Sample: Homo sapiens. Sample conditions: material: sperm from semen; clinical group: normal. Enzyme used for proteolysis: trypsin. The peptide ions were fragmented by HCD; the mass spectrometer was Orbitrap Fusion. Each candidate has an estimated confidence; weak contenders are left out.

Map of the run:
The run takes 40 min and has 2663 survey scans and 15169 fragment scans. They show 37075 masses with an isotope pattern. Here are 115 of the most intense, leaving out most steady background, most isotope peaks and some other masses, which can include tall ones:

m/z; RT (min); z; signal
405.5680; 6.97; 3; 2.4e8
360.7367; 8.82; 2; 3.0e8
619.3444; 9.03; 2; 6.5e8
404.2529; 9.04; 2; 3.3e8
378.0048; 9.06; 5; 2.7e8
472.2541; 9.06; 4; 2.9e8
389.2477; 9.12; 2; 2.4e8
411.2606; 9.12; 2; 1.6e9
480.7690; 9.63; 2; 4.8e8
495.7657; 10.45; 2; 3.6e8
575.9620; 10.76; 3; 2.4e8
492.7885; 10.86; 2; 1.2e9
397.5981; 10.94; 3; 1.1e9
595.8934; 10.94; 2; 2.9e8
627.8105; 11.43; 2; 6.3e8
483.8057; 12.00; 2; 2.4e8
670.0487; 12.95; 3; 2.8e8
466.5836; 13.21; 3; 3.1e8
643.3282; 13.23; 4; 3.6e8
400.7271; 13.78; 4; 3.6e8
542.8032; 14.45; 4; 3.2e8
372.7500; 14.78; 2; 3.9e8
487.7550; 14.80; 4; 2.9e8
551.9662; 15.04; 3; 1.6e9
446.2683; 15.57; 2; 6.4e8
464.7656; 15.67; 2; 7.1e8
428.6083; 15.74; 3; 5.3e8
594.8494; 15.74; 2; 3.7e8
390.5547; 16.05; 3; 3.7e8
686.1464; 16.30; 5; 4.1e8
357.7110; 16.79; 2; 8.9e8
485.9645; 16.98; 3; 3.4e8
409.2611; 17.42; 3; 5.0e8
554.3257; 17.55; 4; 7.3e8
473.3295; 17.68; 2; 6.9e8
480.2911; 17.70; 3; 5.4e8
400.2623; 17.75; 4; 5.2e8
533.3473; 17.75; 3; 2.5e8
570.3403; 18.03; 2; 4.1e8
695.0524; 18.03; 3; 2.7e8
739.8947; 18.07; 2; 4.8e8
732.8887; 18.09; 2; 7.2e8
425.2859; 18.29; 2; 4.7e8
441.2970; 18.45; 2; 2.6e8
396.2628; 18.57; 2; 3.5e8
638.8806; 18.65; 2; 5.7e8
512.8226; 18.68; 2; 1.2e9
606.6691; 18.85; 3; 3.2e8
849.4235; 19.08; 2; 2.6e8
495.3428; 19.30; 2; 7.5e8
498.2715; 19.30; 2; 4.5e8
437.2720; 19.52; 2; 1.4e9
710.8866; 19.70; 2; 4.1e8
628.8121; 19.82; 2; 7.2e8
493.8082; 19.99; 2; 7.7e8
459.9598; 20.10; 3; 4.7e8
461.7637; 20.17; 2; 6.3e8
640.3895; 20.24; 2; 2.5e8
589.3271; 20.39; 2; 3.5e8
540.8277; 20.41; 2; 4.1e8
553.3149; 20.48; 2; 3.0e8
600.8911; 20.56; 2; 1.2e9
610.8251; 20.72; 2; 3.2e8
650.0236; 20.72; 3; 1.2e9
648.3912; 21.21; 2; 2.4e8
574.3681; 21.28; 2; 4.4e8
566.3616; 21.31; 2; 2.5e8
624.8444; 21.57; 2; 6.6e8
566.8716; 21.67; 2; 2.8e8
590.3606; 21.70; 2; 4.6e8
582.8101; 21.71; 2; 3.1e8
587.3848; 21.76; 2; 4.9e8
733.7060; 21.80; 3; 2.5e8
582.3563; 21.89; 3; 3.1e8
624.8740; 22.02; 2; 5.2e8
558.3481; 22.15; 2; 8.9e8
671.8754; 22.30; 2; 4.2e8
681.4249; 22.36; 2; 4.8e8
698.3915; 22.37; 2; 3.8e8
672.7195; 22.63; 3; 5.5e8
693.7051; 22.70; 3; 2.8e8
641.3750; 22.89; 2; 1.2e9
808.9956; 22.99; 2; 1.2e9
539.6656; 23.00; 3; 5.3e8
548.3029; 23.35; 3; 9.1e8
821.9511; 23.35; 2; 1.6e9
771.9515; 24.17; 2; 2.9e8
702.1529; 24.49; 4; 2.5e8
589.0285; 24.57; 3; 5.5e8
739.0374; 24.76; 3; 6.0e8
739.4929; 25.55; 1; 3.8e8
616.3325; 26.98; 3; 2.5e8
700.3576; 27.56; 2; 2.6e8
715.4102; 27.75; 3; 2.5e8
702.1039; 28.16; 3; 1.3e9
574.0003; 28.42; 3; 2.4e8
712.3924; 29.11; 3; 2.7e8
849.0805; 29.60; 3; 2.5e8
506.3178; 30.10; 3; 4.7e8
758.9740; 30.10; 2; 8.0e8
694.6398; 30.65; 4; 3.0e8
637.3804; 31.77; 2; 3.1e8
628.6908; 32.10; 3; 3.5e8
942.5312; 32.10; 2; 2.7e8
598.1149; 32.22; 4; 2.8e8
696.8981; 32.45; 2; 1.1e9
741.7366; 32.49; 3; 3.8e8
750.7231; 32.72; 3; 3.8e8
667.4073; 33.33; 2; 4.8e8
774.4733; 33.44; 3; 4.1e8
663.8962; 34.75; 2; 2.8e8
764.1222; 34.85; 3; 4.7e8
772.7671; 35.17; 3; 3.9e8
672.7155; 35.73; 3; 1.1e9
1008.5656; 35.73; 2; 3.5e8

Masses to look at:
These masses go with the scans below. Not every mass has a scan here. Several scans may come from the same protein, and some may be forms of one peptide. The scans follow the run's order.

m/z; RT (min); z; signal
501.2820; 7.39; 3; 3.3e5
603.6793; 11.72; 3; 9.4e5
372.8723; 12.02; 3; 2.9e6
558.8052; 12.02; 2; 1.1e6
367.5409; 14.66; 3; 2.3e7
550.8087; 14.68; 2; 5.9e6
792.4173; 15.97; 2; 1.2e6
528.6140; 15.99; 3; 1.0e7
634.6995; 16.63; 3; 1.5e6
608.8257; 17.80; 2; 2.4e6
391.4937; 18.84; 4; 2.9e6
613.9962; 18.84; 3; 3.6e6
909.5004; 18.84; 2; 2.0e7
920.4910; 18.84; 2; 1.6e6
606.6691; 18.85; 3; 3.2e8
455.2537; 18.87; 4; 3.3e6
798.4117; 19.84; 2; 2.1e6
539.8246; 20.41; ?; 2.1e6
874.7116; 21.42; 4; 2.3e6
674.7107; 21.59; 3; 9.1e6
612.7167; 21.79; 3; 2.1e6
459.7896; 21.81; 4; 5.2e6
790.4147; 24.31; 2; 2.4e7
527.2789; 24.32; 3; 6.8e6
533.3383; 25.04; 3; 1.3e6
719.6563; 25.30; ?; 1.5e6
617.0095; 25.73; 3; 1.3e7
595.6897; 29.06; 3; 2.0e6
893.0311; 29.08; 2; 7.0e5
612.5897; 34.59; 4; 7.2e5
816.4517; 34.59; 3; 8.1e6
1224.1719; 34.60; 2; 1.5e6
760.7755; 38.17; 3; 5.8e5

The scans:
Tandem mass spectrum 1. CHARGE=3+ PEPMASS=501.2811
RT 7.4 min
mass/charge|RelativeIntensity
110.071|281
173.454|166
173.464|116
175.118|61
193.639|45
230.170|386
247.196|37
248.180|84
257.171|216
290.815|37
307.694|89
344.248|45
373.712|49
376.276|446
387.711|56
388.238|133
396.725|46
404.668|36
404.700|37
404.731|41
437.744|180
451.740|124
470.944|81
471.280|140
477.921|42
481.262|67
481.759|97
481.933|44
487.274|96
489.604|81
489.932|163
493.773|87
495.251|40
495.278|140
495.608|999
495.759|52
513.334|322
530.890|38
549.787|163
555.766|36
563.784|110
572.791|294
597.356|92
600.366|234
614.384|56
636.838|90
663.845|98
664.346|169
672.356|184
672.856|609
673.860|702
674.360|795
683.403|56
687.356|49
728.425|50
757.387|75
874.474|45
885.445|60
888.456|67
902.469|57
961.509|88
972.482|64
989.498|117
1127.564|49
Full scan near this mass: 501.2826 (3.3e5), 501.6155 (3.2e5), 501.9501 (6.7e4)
Possible peptides:
* (+229.16)-RVEC(+57.02)QSHK(+229.16) | confident
Source protein: Isoform 3 of Proteasome subunit alpha-type 8 (PSMA8, Q8TAA3-5) (or a close relative)
Interpreted peaks: imm H at 110.071, b1++ at 193.639, whole tag at 230.170, y2++ at 257.171, b3++ at 307.694, y1 at 376.276, b4++ at 387.711, b5++ at 451.740, b6++ at 495.251, precursor-H2O+++ at 495.278, precursor-NH3+++ at 495.608, y2 at 513.334, y7-H2O++ at 549.787, b7++ at 563.784, b3-NH3 at 597.356, y3 at 600.366, b3 at 614.384, y4 at 728.425, b4-NH3 at 757.387, a5 at 874.474, b5-NH3 at 885.445, y5 at 888.456, b5 at 902.469, a6 at 961.509, b6-NH3 at 972.482, b6 at 989.498

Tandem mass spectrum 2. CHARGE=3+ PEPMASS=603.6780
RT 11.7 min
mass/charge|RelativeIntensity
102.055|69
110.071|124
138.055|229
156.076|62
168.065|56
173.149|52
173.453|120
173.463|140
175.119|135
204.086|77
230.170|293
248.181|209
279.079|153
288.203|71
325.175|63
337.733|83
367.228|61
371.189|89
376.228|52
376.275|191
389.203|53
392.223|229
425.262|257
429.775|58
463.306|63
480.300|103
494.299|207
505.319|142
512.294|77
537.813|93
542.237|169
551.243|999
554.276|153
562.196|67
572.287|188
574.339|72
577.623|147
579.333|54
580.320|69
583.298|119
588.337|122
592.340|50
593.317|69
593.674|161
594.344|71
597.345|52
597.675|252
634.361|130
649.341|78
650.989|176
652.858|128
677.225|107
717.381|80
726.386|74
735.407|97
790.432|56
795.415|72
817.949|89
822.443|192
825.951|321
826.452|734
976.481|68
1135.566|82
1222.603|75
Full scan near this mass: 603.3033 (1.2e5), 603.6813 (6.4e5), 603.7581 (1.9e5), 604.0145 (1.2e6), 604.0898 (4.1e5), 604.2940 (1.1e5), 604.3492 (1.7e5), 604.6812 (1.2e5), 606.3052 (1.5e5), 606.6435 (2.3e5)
Possible peptides:
* (+229.16)-K(+229.16)SPSESTEEK(+229.16) | confident
Source protein: PH and SEC7 domain-containing protein 3 (PSD3, Q9NYI0)
Interpreted peaks: imm E at 102.055, whole tag at 230.170, b2++ at 337.733, y1 at 376.275, b4++ at 429.775, b5++ at 494.299, y2 at 505.319, b6++ at 537.813, b7-H2O++ at 579.333, b7++ at 588.337, precursor-H2O+++ at 597.675, y3 at 634.361, b8++ at 652.858, b9++ at 717.381, y4 at 735.407, y5 at 822.443, y8 at 1135.566, y9 at 1222.603

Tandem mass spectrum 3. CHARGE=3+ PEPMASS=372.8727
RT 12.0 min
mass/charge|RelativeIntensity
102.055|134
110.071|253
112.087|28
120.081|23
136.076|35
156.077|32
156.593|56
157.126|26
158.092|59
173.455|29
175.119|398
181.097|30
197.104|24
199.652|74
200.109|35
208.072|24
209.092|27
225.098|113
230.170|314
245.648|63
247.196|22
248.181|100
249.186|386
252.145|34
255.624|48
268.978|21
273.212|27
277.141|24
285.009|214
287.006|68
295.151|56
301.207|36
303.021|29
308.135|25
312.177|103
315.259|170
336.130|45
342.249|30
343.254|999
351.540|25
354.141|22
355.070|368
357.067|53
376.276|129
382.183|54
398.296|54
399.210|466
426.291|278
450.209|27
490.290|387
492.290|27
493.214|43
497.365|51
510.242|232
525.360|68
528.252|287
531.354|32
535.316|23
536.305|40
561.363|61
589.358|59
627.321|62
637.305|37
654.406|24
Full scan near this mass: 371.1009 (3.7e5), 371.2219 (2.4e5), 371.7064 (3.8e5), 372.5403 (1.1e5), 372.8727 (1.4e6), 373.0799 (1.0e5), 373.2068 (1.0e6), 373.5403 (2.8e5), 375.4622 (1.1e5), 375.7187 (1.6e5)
Possible peptides:
* (+229.16)-LM(+15.99)VESHR | confident
Source protein: Galactokinase (GALK1, P51570)
Interpreted peaks: imm E at 102.055, imm H at 110.071, imm R-NH3 at 112.087, y2++ at 156.593, y1-NH3 at 158.092, y1 at 175.119, internal SH-CO at 197.104, y3++ at 200.109, internal SH at 225.098, whole tag at 230.170, y4-H2O++ at 255.624, y2-NH3 at 295.151, y2 at 312.177, a1 at 315.259, internal ESH-H2O at 336.130, b1 at 343.254, precursor-CH4SO+++ at 351.540, internal ESH at 354.141, y3-NH3 at 382.183, y3 at 399.210, b2-CH4SO at 426.291, b2 at 490.290, y4-H2O at 510.242, b3-CH4SO at 525.360, y4 at 528.252, a3 at 561.363, b3 at 589.358, y5 at 627.321, b4-CH4SO at 654.406

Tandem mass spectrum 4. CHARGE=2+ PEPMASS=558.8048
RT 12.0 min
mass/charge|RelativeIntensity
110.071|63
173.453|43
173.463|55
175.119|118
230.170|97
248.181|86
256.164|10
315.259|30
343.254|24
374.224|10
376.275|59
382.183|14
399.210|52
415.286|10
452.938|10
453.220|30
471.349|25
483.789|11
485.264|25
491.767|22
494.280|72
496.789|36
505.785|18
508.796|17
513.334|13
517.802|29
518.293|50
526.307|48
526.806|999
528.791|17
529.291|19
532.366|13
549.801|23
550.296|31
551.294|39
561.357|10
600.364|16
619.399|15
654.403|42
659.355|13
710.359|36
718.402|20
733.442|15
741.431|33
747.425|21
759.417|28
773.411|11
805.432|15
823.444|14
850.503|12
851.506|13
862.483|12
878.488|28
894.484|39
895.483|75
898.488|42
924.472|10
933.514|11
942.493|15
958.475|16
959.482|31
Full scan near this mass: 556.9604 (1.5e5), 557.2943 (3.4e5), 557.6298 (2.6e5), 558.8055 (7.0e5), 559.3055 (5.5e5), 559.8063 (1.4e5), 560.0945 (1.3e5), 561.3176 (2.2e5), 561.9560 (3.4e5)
Possible peptides:
* (+229.16)-LM(+15.99)DLSHR | tentative
* (+229.16)-LM(+15.99)VESHR | doubtful
Interpreted peaks (first sequence): imm H at 110.071, y1 at 175.119, whole tag at 230.170, a1 at 315.259, b1 at 343.254, y3-NH3 at 382.183, y3 at 399.210, y4-H2O at 494.280, precursor-CH4SO++ at 526.806, precursor-H2O++ at 549.801, precursor-NH3++ at 550.296, b4-CH4SO at 654.403, y6-CH4SO at 710.359, b4 at 718.402, b5-CH4SO at 741.431, b5 at 805.432, b6-CH4SO at 878.488, b6-H2O at 924.472, b6 at 942.493

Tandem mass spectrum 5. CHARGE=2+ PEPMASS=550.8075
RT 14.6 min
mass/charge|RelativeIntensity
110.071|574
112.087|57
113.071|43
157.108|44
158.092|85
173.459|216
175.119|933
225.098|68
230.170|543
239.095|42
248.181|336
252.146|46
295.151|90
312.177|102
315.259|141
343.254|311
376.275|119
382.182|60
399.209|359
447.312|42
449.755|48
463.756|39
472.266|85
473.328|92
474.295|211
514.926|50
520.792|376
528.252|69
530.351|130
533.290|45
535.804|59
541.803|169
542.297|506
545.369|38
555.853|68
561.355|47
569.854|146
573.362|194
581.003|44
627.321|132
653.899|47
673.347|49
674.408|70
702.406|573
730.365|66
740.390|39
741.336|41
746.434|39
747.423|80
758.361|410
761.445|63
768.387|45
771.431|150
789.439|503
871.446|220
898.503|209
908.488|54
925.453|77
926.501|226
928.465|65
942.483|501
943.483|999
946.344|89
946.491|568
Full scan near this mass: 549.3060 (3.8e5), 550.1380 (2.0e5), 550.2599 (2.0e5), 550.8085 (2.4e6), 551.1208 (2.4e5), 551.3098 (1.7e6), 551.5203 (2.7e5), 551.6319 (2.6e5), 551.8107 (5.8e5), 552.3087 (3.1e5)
Relative to scan 3, the neutral mass is about 16.00 Da lighter. Recurring here: scan 3's b1, y1, y2, y3, y4 and y5. Shifted by that mass: scan 3's b2 to 474.295, b3 to 573.362.
Possible peptides:
* (+229.16)-LMVESHR | confident
Source protein: Galactokinase (GALK1, P51570)
Interpreted peaks: imm H at 110.071, imm R-NH3 at 112.087, y1-H2O at 157.108, y1-NH3 at 158.092, y1 at 175.119, internal SH at 225.098, whole tag at 230.170, y2-NH3 at 295.151, y2 at 312.177, a1 at 315.259, b1 at 343.254, y3-NH3 at 382.182, y3 at 399.209, b6++ at 463.756, b2 at 474.295, y4 at 528.252, precursor-H2O++ at 541.803, precursor-NH3++ at 542.297, a3 at 545.369, b3 at 573.362, y5 at 627.321, a4 at 674.408, b4 at 702.406, y6-NH3 at 741.336, y6 at 758.361, a5 at 761.445, b5-H2O at 771.431, b5 at 789.439, a6 at 898.503, b6-H2O at 908.488, b6 at 926.501

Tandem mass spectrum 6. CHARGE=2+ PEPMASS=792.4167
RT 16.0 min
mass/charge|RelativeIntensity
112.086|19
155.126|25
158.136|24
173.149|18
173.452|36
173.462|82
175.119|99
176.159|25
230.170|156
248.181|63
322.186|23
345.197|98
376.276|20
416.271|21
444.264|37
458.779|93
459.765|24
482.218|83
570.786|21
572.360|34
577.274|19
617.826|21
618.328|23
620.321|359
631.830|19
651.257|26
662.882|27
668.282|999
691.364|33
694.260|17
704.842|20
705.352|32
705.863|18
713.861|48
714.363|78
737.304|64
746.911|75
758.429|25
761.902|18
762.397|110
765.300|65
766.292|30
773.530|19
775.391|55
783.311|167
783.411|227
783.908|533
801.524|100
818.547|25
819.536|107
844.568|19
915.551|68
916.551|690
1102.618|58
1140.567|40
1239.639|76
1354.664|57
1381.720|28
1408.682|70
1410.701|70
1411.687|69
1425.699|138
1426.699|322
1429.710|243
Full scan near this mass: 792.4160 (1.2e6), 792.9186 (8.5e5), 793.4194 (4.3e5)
Possible peptides:
* (+229.16)-DVK(+229.16)N(+0.98)GEC(+57.02)FR | confident
Source protein: Glycine--tRNA ligase (GARS1, P41250)
Interpreted peaks: imm R-NH3 at 112.086, y1 at 175.119, whole tag at 230.170, y2 at 322.186, b1 at 345.197, a2 at 416.271, b2 at 444.264, b4++ at 458.779, y3 at 482.218, y7++ at 570.786, internal VK(+229.16)N(+0.98) at 572.360, y8++ at 620.321, b7++ at 631.830, y5-NH3 at 651.257, y5 at 668.282, y6-H2O at 765.300, a3 at 773.530, y6 at 783.311, precursor-H2O++ at 783.411, precursor-NH3++ at 783.908, b3 at 801.524, b4 at 916.551, b6 at 1102.618, y7 at 1140.567, y8 at 1239.639

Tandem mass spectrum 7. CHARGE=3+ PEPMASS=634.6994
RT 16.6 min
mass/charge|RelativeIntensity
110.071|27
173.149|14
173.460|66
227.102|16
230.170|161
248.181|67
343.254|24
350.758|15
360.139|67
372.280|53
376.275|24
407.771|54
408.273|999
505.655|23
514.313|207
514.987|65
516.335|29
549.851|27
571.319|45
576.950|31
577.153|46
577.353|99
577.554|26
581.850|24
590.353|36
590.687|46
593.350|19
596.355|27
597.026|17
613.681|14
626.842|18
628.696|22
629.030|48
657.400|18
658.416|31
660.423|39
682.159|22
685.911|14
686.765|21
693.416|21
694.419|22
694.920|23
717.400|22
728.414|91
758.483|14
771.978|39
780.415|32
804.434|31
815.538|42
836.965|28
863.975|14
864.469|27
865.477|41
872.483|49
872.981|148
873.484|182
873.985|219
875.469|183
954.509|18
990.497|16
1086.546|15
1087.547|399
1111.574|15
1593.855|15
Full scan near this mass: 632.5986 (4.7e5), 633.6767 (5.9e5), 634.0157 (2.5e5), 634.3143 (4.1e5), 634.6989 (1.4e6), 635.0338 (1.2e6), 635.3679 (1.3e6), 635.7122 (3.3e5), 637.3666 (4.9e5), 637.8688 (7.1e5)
Possible peptides:
* (+229.16)-IK(+229.16)DPDASK(+229.16)PED | confident
Source protein: Calreticulin (CALR, P27797)
Interpreted peaks: internal PE at 227.102, whole tag at 230.170, b1 at 343.254, b2++ at 350.758, y3 at 360.139, b3++ at 408.273, b5++ at 514.313, internal ASK(+229.16) at 516.335, b7++ at 593.350, precursor-H2O+++ at 628.696, precursor-NH3+++ at 629.030, y4 at 717.400, internal PDASK(+229.16) at 728.414, b8++ at 771.978, y10++ at 780.415, y5 at 804.434, b3 at 815.538, y6 at 875.469, y7 at 990.497, y8 at 1087.547

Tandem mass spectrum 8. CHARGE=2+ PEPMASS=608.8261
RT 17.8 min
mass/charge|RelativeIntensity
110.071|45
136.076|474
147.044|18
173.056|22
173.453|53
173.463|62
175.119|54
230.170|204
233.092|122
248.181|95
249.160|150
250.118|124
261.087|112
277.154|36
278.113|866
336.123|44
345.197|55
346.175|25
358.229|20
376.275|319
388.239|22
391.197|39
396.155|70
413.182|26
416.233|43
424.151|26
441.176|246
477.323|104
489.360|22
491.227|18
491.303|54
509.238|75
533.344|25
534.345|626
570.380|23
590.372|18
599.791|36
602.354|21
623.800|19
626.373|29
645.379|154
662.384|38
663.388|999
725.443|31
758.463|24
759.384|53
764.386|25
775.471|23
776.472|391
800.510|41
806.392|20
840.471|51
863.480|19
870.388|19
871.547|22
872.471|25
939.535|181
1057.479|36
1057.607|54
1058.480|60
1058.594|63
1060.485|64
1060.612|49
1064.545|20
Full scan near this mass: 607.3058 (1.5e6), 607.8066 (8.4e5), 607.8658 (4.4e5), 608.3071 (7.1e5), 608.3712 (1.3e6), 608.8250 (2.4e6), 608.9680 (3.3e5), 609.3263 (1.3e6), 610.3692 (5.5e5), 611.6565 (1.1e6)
Possible peptides: unidentified

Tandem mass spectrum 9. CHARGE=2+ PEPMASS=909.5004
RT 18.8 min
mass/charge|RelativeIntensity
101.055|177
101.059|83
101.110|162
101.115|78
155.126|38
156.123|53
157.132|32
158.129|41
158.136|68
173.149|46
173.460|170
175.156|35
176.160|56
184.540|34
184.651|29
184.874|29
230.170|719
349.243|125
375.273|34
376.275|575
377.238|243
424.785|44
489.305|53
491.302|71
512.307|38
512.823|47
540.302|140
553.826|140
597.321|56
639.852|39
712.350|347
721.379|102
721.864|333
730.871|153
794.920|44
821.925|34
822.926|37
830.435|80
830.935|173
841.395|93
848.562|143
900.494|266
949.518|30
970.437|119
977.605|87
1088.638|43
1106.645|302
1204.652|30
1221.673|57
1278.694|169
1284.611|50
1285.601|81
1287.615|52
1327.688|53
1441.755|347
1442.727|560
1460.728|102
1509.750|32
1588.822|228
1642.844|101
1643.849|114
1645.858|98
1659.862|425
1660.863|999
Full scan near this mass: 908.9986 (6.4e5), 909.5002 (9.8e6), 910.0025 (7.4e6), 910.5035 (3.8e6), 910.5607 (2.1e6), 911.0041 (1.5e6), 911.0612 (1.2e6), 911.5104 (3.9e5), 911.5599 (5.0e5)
Possible peptides:
* (+229.16)-FYGDEEK(+229.16)DK(+229.16) | confident
Source protein: Calreticulin (CALR, P27797)
Interpreted peaks: whole tag at 230.170, a1 at 349.243, y1 at 376.275, b1 at 377.238, y4++ at 489.305, y2 at 491.302, a2 at 512.307, b2 at 540.302, y5++ at 553.826, b3 at 597.321, y7++ at 639.852, b4 at 712.350, y8++ at 721.379, b8++ at 721.864, b5 at 841.395, y3 at 848.562, precursor-H2O++ at 900.494, b6 at 970.437, y4 at 977.605, y5-H2O at 1088.638, y5 at 1106.645, y6-NH3 at 1204.652, y6 at 1221.673, y7 at 1278.694, b7 at 1327.688, y8 at 1441.755, b8 at 1442.727

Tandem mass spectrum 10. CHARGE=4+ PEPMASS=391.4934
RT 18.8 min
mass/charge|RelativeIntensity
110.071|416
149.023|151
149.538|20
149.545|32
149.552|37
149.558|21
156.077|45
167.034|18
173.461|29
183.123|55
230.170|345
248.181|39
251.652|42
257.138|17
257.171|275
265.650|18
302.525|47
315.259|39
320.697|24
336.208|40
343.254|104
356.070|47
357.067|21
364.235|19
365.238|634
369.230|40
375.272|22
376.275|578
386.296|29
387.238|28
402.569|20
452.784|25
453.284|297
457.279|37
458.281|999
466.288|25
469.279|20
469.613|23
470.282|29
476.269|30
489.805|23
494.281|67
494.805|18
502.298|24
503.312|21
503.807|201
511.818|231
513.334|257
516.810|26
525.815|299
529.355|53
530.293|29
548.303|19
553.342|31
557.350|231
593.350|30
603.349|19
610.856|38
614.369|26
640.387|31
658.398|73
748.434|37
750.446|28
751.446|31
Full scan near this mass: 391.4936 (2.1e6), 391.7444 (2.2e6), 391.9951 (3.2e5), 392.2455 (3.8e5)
Possible peptides: none found

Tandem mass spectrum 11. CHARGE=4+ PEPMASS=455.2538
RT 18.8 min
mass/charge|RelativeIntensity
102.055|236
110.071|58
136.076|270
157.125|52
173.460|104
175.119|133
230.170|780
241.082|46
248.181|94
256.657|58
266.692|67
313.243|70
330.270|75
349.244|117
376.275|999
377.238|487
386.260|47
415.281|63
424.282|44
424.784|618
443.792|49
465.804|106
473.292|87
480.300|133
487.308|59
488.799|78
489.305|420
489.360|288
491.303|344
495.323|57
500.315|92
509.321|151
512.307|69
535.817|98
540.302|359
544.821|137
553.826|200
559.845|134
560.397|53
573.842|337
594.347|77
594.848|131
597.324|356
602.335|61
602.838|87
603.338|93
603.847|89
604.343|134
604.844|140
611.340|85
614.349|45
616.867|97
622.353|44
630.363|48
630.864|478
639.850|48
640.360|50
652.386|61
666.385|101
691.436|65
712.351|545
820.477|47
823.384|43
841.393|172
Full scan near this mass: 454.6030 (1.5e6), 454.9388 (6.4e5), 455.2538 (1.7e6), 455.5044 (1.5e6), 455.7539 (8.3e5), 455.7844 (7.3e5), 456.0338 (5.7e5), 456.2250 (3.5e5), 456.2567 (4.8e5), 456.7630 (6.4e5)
The same neutral mass as scan 9, at another charge and at about the same time. Shared peaks include scan 9's b3, b4, b5, y1, y2, y4++, y5++ and y7++.
Possible peptides:
* (+229.16)-FYGDEEK(+229.16)DK(+229.16) | confident
Source protein: Calreticulin (CALR, P27797)
Interpreted peaks: imm E at 102.055, imm Y at 136.076, whole tag at 230.170, a1 at 349.244, y1 at 376.275, b1 at 377.238, y3++ at 424.784, y2-H2O at 473.292, y4-H2O++ at 480.300, internal EK(+229.16) at 487.308, y4++ at 489.305, y2 at 491.303, a2 at 512.307, b2 at 540.302, y5-H2O++ at 544.821, y5++ at 553.826, b3 at 597.324, y6-H2O++ at 602.335, y6-H2O++ 13C at 602.838, y6-H2O++ 13C2 at 603.338, y6++ at 611.340, y7++ at 639.850, b4 at 712.351, b5-H2O at 823.384, b5 at 841.393

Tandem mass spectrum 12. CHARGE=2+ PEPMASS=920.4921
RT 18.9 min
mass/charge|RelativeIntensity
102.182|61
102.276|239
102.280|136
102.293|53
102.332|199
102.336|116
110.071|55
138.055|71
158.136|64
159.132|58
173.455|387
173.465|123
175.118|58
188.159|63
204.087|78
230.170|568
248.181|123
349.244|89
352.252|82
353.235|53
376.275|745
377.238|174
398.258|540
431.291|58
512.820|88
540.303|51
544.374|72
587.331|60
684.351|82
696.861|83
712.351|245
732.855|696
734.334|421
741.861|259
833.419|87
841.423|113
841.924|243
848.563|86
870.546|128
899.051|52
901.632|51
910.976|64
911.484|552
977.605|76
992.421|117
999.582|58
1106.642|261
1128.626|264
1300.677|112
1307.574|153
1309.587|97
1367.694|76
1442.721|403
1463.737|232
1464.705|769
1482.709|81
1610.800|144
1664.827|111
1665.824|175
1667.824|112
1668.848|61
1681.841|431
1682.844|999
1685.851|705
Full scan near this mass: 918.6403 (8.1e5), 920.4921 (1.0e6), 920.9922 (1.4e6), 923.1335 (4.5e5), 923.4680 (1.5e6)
Against scan 9, this peptide measures about 21.98 Da heavier. Recurring here: that scan's b1, b2, y1, y3, y4 and y5. Moved by the same mass, divided by the ion's charge: scan 9's b4 to 734.334, b6 to 992.421, b8 to 1464.705, b8++ to 732.855, y7 to 1300.677.
Possible peptides:
* (+229.16)-FYGDEEK(+229.16)DK(+229.16) with a sodium ion in place of a proton (+21.982 Da); the site is not settled | fairly confident
Source protein: Calreticulin (CALR, P27797)
Interpreted peaks: whole tag at 230.170, a1 at 349.244, y1 at 376.275, b1 at 377.238, b2 at 540.303, b8++ at 732.855, b4 at 734.334, y3 at 848.563, precursor-H2O++ at 911.484, y4 at 977.605, b6 at 992.421, y5 at 1106.642, y7 at 1300.677, y8 at 1463.737, b8 at 1464.705

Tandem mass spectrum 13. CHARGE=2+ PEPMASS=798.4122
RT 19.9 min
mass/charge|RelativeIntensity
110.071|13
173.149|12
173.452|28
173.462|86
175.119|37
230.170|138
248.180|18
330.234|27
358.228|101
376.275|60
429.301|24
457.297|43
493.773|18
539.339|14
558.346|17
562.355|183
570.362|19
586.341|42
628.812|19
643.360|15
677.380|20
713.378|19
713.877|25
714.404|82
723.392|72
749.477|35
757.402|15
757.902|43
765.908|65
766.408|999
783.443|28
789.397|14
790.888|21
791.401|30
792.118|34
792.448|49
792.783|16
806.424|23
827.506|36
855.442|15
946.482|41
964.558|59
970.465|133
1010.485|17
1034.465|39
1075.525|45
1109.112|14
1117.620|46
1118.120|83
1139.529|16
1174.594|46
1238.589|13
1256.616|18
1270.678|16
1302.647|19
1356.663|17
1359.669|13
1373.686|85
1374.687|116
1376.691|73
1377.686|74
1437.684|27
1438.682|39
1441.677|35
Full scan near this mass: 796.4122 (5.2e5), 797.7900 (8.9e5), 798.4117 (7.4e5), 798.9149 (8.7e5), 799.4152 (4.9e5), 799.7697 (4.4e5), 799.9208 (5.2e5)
Possible peptides:
* (+229.16)-QVEGM(+15.99)EDWK(+229.16) | confident
Source protein: Zinc-alpha-2-glycoprotein (AZGP1, P25311)
Interpreted peaks: whole tag at 230.170, a1 at 330.234, b1 at 358.228, y1 at 376.275, a2 at 429.301, b2 at 457.297, a3 at 558.346, y2 at 562.355, b3 at 586.341, b4 at 643.360, y3 at 677.380, precursor-CH4SO++ at 766.408, precursor-H2O++ at 789.397, y4 at 806.424, b6-CH4SO at 855.442, y6-CH4SO at 946.482, b7-CH4SO at 970.465, y6 at 1010.485, b7 at 1034.465, y7-CH4SO at 1075.525, y7 at 1139.529, y8-CH4SO at 1174.594, y8 at 1238.589

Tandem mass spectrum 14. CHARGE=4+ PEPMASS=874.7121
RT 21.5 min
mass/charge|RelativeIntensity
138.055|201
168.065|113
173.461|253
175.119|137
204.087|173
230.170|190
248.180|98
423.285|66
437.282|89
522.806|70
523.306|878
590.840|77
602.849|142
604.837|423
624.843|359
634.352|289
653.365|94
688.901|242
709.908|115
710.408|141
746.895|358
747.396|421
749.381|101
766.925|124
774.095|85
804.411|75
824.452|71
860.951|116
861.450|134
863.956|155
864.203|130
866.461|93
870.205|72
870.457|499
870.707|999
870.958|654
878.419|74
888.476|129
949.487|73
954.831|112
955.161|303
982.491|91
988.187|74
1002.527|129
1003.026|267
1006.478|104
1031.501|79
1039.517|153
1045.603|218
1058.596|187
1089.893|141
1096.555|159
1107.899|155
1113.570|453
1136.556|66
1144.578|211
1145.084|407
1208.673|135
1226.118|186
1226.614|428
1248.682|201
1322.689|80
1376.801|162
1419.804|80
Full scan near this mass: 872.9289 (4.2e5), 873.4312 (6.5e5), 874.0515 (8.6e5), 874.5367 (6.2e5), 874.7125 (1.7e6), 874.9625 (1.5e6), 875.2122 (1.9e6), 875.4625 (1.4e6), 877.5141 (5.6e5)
Possible peptides:
* (+229.16)-K(+229.16)TGQGDYPLNNELDK(+229.16)EQEDVASTTR | confident
Source protein: E3 UFM1-protein ligase 1 (UFL1, O94874)
Interpreted peaks: y1 at 175.119, whole tag at 230.170, b4++ at 437.282, b6++ at 523.306, b7++ at 604.837, y6 at 634.352, b8++ at 653.365, b9++ at 709.908, b9++ 13C at 710.408, y11++ at 746.895, y11++ 13C at 747.396, y7 at 749.381, b10++ at 766.925, y12++ at 804.411, y13++ at 860.951, y13++ 13C at 861.450, precursor-H2O++++ at 870.205, precursor-NH3++++ at 870.457, precursor-NH3++++ 13C at 870.707, precursor-NH3++++ 13C2 at 870.958, y8 at 878.419, b12++ at 888.476, b19+++ at 954.831, b19+++ 13C at 955.161, y15++ at 982.491, b14++ at 1002.527, b14++ 13C at 1003.026, y9 at 1006.478, y16++ at 1039.517, b6 at 1045.603, b24+++ at 1107.899, y18++ at 1144.578, y18++ 13C at 1145.084, b7 at 1208.673, y19++ at 1226.118, y19++ 13C at 1226.614

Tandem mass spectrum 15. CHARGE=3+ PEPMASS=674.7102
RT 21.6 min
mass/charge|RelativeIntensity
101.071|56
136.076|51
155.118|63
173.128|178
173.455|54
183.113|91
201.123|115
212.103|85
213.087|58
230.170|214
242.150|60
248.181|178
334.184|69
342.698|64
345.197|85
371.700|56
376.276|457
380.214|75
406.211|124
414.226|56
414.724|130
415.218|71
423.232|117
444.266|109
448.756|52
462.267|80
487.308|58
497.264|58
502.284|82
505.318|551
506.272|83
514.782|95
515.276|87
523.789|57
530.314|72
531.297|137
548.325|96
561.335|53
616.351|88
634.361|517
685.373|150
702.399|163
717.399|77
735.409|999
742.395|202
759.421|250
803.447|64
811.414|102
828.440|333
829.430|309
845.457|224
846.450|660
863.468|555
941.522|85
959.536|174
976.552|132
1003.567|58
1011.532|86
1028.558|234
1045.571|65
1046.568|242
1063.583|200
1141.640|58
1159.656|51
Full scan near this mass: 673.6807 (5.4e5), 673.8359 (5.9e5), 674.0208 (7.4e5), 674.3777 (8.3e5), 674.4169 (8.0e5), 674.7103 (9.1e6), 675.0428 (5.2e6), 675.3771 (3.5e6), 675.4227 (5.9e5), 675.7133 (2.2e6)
Possible peptides: unknown

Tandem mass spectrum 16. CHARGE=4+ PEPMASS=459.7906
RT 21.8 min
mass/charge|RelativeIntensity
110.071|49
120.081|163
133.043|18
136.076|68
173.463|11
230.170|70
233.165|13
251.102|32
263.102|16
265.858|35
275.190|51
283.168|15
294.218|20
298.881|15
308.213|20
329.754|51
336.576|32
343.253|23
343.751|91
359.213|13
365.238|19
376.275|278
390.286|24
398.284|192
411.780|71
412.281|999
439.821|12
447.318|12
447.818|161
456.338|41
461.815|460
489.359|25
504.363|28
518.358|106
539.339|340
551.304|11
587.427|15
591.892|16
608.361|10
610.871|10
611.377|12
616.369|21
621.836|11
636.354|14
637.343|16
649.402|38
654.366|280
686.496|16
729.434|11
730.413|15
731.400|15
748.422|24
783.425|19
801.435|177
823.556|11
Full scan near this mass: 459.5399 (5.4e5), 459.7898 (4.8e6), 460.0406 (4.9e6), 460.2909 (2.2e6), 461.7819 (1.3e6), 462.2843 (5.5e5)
Possible peptides:
* (+229.16)-K(+229.16)VHVIFN(+0.98)YK(+229.16) | confident
Source protein: Calreticulin (CALR, P27797)
Interpreted peaks: imm H at 110.071, imm F at 120.081, imm Y at 136.076, whole tag at 230.170, internal FN(+0.98) at 263.102, b3+++ at 275.190, b1++ at 294.218, b4+++ at 308.213, b2++ at 343.751, y1 at 376.275, b3++ at 412.281, b4++ at 461.815, b5++ at 518.358, y2 at 539.339, b1 at 587.427, b6++ at 591.892, y3-H2O at 636.354, y3-NH3 at 637.343, b7++ at 649.402, y3 at 654.366, b2 at 686.496, y4-H2O at 783.425, y4 at 801.435, b3 at 823.556

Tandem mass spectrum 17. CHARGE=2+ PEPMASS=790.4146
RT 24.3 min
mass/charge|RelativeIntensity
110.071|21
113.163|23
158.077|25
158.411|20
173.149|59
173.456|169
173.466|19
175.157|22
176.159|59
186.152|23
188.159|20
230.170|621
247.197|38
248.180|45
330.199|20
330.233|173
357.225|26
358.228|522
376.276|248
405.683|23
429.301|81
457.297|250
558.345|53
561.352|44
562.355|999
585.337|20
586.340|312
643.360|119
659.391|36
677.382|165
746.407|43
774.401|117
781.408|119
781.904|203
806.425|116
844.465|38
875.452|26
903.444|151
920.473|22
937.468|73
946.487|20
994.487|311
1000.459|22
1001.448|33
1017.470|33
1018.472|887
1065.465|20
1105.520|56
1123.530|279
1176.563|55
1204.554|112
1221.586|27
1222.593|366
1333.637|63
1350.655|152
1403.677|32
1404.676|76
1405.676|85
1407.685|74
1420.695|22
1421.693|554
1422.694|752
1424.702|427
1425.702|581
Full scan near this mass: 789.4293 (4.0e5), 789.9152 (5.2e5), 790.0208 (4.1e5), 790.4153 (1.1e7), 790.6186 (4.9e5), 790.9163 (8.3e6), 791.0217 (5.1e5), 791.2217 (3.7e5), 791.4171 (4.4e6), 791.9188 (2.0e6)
Against scan 13, this peptide measures about 16.00 Da lighter. Recurring here: scan 13's b1, b2, b3, b4, y1, y2, y3 and y4. Moved by the same mass: that scan's b7 to 1018.472, y6 to 994.487, y7 to 1123.530, y8 to 1222.593.
Possible peptides:
* (+229.16)-QVEGMEDWK(+229.16) | confident
Source protein: Zinc-alpha-2-glycoprotein (AZGP1, P25311)
Interpreted peaks: whole tag at 230.170, a1 at 330.233, b1 at 358.228, y1 at 376.276, a2 at 429.301, b2 at 457.297, a3 at 558.345, y2 at 562.355, b3 at 586.340, b4 at 643.360, y3 at 677.382, a5 at 746.407, b5 at 774.401, precursor-H2O++ at 781.408, precursor-NH3++ at 781.904, y4 at 806.425, a6 at 875.452, b6 at 903.444, y5 at 937.468, y6 at 994.487, b7-H2O at 1000.459, b7-NH3 at 1001.448, b7 at 1018.472, y7-H2O at 1105.520, y7 at 1123.530, a8 at 1176.563, b8 at 1204.554, y8 at 1222.593

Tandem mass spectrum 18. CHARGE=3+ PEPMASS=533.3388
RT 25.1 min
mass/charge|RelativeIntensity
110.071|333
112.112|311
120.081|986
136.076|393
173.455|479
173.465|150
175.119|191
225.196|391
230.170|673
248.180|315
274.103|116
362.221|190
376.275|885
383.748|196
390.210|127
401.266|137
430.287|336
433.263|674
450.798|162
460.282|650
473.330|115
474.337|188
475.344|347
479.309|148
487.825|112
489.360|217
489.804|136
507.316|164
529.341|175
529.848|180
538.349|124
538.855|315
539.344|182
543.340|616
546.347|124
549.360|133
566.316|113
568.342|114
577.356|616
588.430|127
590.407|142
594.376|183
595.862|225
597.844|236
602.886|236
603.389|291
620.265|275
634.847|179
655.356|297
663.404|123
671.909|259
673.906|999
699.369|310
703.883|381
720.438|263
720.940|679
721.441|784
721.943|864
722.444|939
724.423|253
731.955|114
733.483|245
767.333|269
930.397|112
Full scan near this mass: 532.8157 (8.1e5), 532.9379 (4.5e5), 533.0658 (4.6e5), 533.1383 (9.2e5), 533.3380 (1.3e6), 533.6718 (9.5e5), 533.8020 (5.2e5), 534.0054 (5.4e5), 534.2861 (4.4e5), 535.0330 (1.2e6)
Possible peptides:
* (+229.16)-YK(+229.16)DLLMK(+229.16) | confident
Source protein: Rac GTPase-activating protein 1 (RACGAP1, Q9H0H5)
Interpreted peaks: imm Y at 136.076, whole tag at 230.170, y1 at 376.275, b3++ at 433.263, b4++ at 489.804, y2 at 507.316, b5++ at 546.347, y6++ at 603.389, y4 at 733.483

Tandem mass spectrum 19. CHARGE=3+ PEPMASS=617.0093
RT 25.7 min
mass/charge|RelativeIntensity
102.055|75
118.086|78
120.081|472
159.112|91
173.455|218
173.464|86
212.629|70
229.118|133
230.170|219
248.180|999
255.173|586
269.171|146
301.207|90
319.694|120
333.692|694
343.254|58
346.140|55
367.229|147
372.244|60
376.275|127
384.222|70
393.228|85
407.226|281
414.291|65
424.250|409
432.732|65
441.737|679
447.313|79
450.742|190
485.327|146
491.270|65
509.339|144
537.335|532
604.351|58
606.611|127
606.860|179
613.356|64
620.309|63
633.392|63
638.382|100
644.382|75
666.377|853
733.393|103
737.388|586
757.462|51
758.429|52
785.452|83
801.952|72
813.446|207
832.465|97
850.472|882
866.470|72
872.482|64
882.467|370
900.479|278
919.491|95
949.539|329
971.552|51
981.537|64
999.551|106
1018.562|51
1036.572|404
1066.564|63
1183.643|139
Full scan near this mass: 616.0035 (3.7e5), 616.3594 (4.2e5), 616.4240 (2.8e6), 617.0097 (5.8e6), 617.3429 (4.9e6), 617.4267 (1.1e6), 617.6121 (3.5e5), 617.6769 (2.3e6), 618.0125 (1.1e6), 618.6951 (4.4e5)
Possible peptides: unidentified

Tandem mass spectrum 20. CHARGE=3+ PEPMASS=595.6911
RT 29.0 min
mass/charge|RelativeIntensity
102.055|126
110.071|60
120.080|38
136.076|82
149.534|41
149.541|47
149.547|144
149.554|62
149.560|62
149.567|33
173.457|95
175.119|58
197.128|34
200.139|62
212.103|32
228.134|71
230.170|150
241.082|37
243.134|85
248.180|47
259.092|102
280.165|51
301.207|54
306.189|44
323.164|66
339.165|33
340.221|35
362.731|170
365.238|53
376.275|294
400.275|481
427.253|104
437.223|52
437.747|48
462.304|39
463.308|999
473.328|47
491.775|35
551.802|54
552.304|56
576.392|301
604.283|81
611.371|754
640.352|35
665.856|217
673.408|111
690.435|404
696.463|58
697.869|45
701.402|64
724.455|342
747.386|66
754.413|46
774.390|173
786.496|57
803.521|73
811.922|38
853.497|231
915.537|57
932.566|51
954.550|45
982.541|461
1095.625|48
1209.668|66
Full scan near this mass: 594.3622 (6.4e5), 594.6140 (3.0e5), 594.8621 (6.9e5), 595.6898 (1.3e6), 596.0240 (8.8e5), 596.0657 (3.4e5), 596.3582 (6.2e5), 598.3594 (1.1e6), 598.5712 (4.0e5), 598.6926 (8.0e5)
Possible peptides:
* (+229.16)-AVPNLEELNISK(+229.16) | confident
Source protein: Very large A-kinase anchor protein (CRYBG3, Q68DQ2)
Interpreted peaks: imm E at 102.055, internal VP at 197.128, internal NL-CO at 200.139, internal PN at 212.103, internal NL at 228.134, whole tag at 230.170, internal EE-H2O at 241.082, internal LE at 243.134, internal EE at 259.092, b1 at 301.207, y1 at 376.275, b2 at 400.275, y2 at 463.308, y3 at 576.392, b4 at 611.371, y4-NH3 at 673.408, y4 at 690.435, a5 at 696.463, b5 at 724.455, y5-NH3 at 786.496, y5 at 803.521, b6 at 853.497, y6-NH3 at 915.537, y6 at 932.566, a7 at 954.550, b7 at 982.541, b8 at 1095.625, b9 at 1209.668

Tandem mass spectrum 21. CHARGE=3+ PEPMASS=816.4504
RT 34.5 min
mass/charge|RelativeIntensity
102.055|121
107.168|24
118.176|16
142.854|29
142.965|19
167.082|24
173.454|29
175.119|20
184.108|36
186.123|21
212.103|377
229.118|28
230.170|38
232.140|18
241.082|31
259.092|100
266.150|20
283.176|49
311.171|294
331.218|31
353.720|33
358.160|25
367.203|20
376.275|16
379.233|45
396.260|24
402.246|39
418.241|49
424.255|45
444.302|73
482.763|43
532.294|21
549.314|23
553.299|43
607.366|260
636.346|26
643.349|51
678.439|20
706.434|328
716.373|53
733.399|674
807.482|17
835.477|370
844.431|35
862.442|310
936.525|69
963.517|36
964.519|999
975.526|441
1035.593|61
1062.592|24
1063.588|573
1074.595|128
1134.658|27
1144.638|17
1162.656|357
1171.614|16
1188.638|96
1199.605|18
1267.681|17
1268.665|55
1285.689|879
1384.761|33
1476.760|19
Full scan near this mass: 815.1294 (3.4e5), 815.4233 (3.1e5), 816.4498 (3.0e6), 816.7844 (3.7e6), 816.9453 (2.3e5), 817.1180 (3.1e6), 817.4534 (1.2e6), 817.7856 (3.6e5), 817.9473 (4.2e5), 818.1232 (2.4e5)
Possible peptides:
* (+229.16)-TLYVEEVVPNVIEPSFGLGR | confident
Source protein: Glycine--tRNA ligase (GARS1, P41250)
Interpreted peaks: imm E at 102.055, y1 at 175.119, internal PN-CO at 184.108, internal PN at 212.103, internal VE at 229.118, whole tag at 230.170, y2 at 232.140, internal EE-H2O at 241.082, internal EE at 259.092, internal VPN at 311.171, b1 at 331.218, internal VEE at 358.160, y7++ at 367.203, y4 at 402.246, internal PNVI at 424.255, b2 at 444.302, y5 at 549.314, internal PNVIE at 553.299, b3 at 607.366, y6 at 636.346, y12++ at 643.349, a4 at 678.439, b4 at 706.434, y7-NH3 at 716.373, y7 at 733.399, a5 at 807.482, b5 at 835.477, y8-H2O at 844.431, y8 at 862.442, a6 at 936.525, b6 at 964.519, y9 at 975.526, a7 at 1035.593, b7 at 1063.588, y10 at 1074.595, a8 at 1134.658, b8-H2O at 1144.638, b8 at 1162.656, y11-NH3 at 1171.614, y11 at 1188.638, y12-H2O at 1267.681, y12-NH3 at 1268.665, y12 at 1285.689, y13 at 1384.761

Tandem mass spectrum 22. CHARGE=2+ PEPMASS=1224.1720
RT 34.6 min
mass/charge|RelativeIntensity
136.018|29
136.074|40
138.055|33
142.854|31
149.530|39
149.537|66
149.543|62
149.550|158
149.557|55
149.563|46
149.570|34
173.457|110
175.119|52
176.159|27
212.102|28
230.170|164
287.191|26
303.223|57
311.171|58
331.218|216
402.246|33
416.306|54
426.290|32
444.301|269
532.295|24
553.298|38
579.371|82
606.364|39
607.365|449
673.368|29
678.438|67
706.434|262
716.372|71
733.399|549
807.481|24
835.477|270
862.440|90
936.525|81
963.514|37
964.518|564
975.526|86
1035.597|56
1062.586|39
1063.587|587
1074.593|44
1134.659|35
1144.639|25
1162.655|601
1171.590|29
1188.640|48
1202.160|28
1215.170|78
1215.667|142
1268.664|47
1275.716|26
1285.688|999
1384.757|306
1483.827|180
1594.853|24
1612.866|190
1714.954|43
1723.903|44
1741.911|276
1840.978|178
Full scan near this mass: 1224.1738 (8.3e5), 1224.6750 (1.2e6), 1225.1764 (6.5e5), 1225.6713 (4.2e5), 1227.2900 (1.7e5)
The same neutral mass as scan 21, in a different charge state and at about the same time. Recurring here: scan 21's y4, y7, y8, y9, y10, y11, y12 and y13.
Possible peptides:
* (+229.16)-TLYVEEVVPNVIEPSFGLGR | confident
Source protein: Glycine--tRNA ligase (GARS1, P41250)
Interpreted peaks: imm Y at 136.074, y1 at 175.119, internal PN at 212.102, whole tag at 230.170, a1 at 303.223, internal VPN at 311.171, b1 at 331.218, y4 at 402.246, a2 at 416.306, b2-H2O at 426.290, b2 at 444.301, internal PNVIE at 553.298, a3 at 579.371, b3 at 607.365, a4 at 678.438, b4 at 706.434, y7-NH3 at 716.372, y7 at 733.399, a5 at 807.481, b5 at 835.477, y8 at 862.440, a6 at 936.525, b6 at 964.518, y9 at 975.526, a7 at 1035.597, b7 at 1063.587, y10 at 1074.593, a8 at 1134.659, b8-H2O at 1144.639, b8 at 1162.655, y11 at 1188.640, precursor-H2O++ at 1215.170, precursor-NH3++ at 1215.667, y12-NH3 at 1268.664, y12 at 1285.688, y13 at 1384.757, y14 at 1483.827, y15-H2O at 1594.853, y15 at 1612.866, b13 at 1714.954, y16-H2O at 1723.903, y16 at 1741.911, y17 at 1840.978

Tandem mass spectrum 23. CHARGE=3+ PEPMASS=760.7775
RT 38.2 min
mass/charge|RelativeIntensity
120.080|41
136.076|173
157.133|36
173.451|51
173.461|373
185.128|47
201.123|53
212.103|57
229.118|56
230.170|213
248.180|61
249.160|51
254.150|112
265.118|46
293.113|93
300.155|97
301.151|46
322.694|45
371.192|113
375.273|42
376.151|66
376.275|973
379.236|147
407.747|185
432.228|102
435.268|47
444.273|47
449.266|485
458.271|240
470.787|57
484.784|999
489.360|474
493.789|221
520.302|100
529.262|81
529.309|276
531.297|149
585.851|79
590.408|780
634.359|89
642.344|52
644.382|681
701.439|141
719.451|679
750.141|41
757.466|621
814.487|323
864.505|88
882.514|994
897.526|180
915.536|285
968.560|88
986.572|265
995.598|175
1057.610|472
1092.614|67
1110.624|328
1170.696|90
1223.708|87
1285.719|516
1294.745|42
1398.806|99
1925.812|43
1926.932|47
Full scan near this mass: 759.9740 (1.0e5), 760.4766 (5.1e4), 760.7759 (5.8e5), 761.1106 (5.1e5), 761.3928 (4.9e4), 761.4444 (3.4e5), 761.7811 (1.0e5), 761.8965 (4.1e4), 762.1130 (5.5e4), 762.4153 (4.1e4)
Possible peptides:
* (+229.16)-SDVLLGTAALDIYETLK(+229.16) | confident
Source protein: E3 ubiquitin-protein ligase Itchy homolog (ITCH, Q96J02)
Interpreted peaks: imm Y at 136.076, internal AL-CO at 157.133, internal AL at 185.128, internal LD-CO at 201.123, internal LD at 229.118, whole tag at 230.170, internal YE-CO at 265.118, internal YE at 293.113, internal ALD at 300.155, internal GTAA at 301.151, internal AALD at 371.192, y1 at 376.275, b2 at 432.228, y2 at 489.360, b3 at 531.297, y3 at 590.408, b4 at 644.382, y4-H2O at 701.439, y4 at 719.451, b5 at 757.466, b6 at 814.487, y5-H2O at 864.505, y5 at 882.514, b7-H2O at 897.526, b7 at 915.536, b8-H2O at 968.560, b8 at 986.572, y6 at 995.598, b9 at 1057.610, y7-H2O at 1092.614, y7 at 1110.624, b10 at 1170.696, y8 at 1223.708, b11 at 1285.719, y9 at 1294.745, b12 at 1398.806

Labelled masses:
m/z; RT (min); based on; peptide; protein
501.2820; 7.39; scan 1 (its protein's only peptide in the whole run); (+229.16)-RVEC(+57.02)QSHK(+229.16); PSMA8 (or a close relative) (rests on one peptide)
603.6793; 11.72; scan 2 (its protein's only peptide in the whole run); (+229.16)-K(+229.16)SPSESTEEK(+229.16); PSD3 (rests on one peptide)
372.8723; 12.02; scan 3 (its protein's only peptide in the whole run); (+229.16)-LM(+15.99)VESHR; GALK1 (rests on one peptide)
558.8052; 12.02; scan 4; (+229.16)-LM(+15.99)DLSHR (only a guess); -
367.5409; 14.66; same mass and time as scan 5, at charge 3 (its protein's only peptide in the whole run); (+229.16)-LMVESHR; GALK1 (rests on one peptide)
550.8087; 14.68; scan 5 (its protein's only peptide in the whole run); (+229.16)-LMVESHR; GALK1 (rests on one peptide)
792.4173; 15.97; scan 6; (+229.16)-DVK(+229.16)N(+0.98)GEC(+57.02)FR; GARS1
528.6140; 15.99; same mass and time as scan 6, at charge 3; (+229.16)-DVK(+229.16)N(+0.98)GEC(+57.02)FR; GARS1
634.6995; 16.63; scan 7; (+229.16)-IK(+229.16)DPDASK(+229.16)PED; CALR
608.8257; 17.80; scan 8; unassigned; -
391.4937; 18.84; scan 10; unassigned; -
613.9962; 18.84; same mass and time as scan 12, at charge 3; (+229.16)-FYGDEEK(+229.16)DK(+229.16) + a sodium ion in place of a proton (+21.982 Da) (site open); CALR
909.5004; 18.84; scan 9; (+229.16)-FYGDEEK(+229.16)DK(+229.16); CALR
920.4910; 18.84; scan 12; (+229.16)-FYGDEEK(+229.16)DK(+229.16) with a sodium ion in place of a proton (+21.982 Da); the site is not settled; CALR
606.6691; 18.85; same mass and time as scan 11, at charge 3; (+229.16)-FYGDEEK(+229.16)DK(+229.16); CALR
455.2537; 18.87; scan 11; (+229.16)-FYGDEEK(+229.16)DK(+229.16); CALR
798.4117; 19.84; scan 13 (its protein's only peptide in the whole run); (+229.16)-QVEGM(+15.99)EDWK(+229.16); AZGP1 (rests on one peptide)
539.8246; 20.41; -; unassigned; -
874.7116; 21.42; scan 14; (+229.16)-K(+229.16)TGQGDYPLNNELDK(+229.16)EQEDVASTTR; UFL1
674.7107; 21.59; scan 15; unassigned; -
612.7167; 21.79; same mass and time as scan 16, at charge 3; (+229.16)-K(+229.16)VHVIFN(+0.98)YK(+229.16); CALR
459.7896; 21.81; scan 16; (+229.16)-K(+229.16)VHVIFN(+0.98)YK(+229.16); CALR
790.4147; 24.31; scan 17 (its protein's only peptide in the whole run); (+229.16)-QVEGMEDWK(+229.16); AZGP1 (rests on one peptide)
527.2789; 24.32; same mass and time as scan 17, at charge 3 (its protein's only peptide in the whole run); (+229.16)-QVEGMEDWK(+229.16); AZGP1 (rests on one peptide)
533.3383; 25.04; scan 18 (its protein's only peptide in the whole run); (+229.16)-YK(+229.16)DLLMK(+229.16); RACGAP1 (rests on one peptide)
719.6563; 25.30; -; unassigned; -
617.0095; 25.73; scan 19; unassigned; -
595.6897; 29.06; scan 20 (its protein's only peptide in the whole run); (+229.16)-AVPNLEELNISK(+229.16); CRYBG3 (rests on one peptide)
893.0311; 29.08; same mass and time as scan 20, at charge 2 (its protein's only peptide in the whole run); (+229.16)-AVPNLEELNISK(+229.16); CRYBG3 (rests on one peptide)
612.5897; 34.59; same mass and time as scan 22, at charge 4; (+229.16)-TLYVEEVVPNVIEPSFGLGR; GARS1
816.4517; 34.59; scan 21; (+229.16)-TLYVEEVVPNVIEPSFGLGR; GARS1
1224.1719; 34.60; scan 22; (+229.16)-TLYVEEVVPNVIEPSFGLGR; GARS1
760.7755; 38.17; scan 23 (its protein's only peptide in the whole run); (+229.16)-SDVLLGTAALDIYETLK(+229.16); ITCH (rests on one peptide)

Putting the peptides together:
- Scans 6, 21 and 22: 2 peptides of Glycine--tRNA ligase (GARS1, P41250). These scans cover residues 205-213 and 564-583 of its 739 residues.
- Scans 7, 9, 11, 12 and 16: 3 peptides of Calreticulin (CALR, P27797). These scans cover residues 56-64, 143-151 and 208-218 of its 417 residues.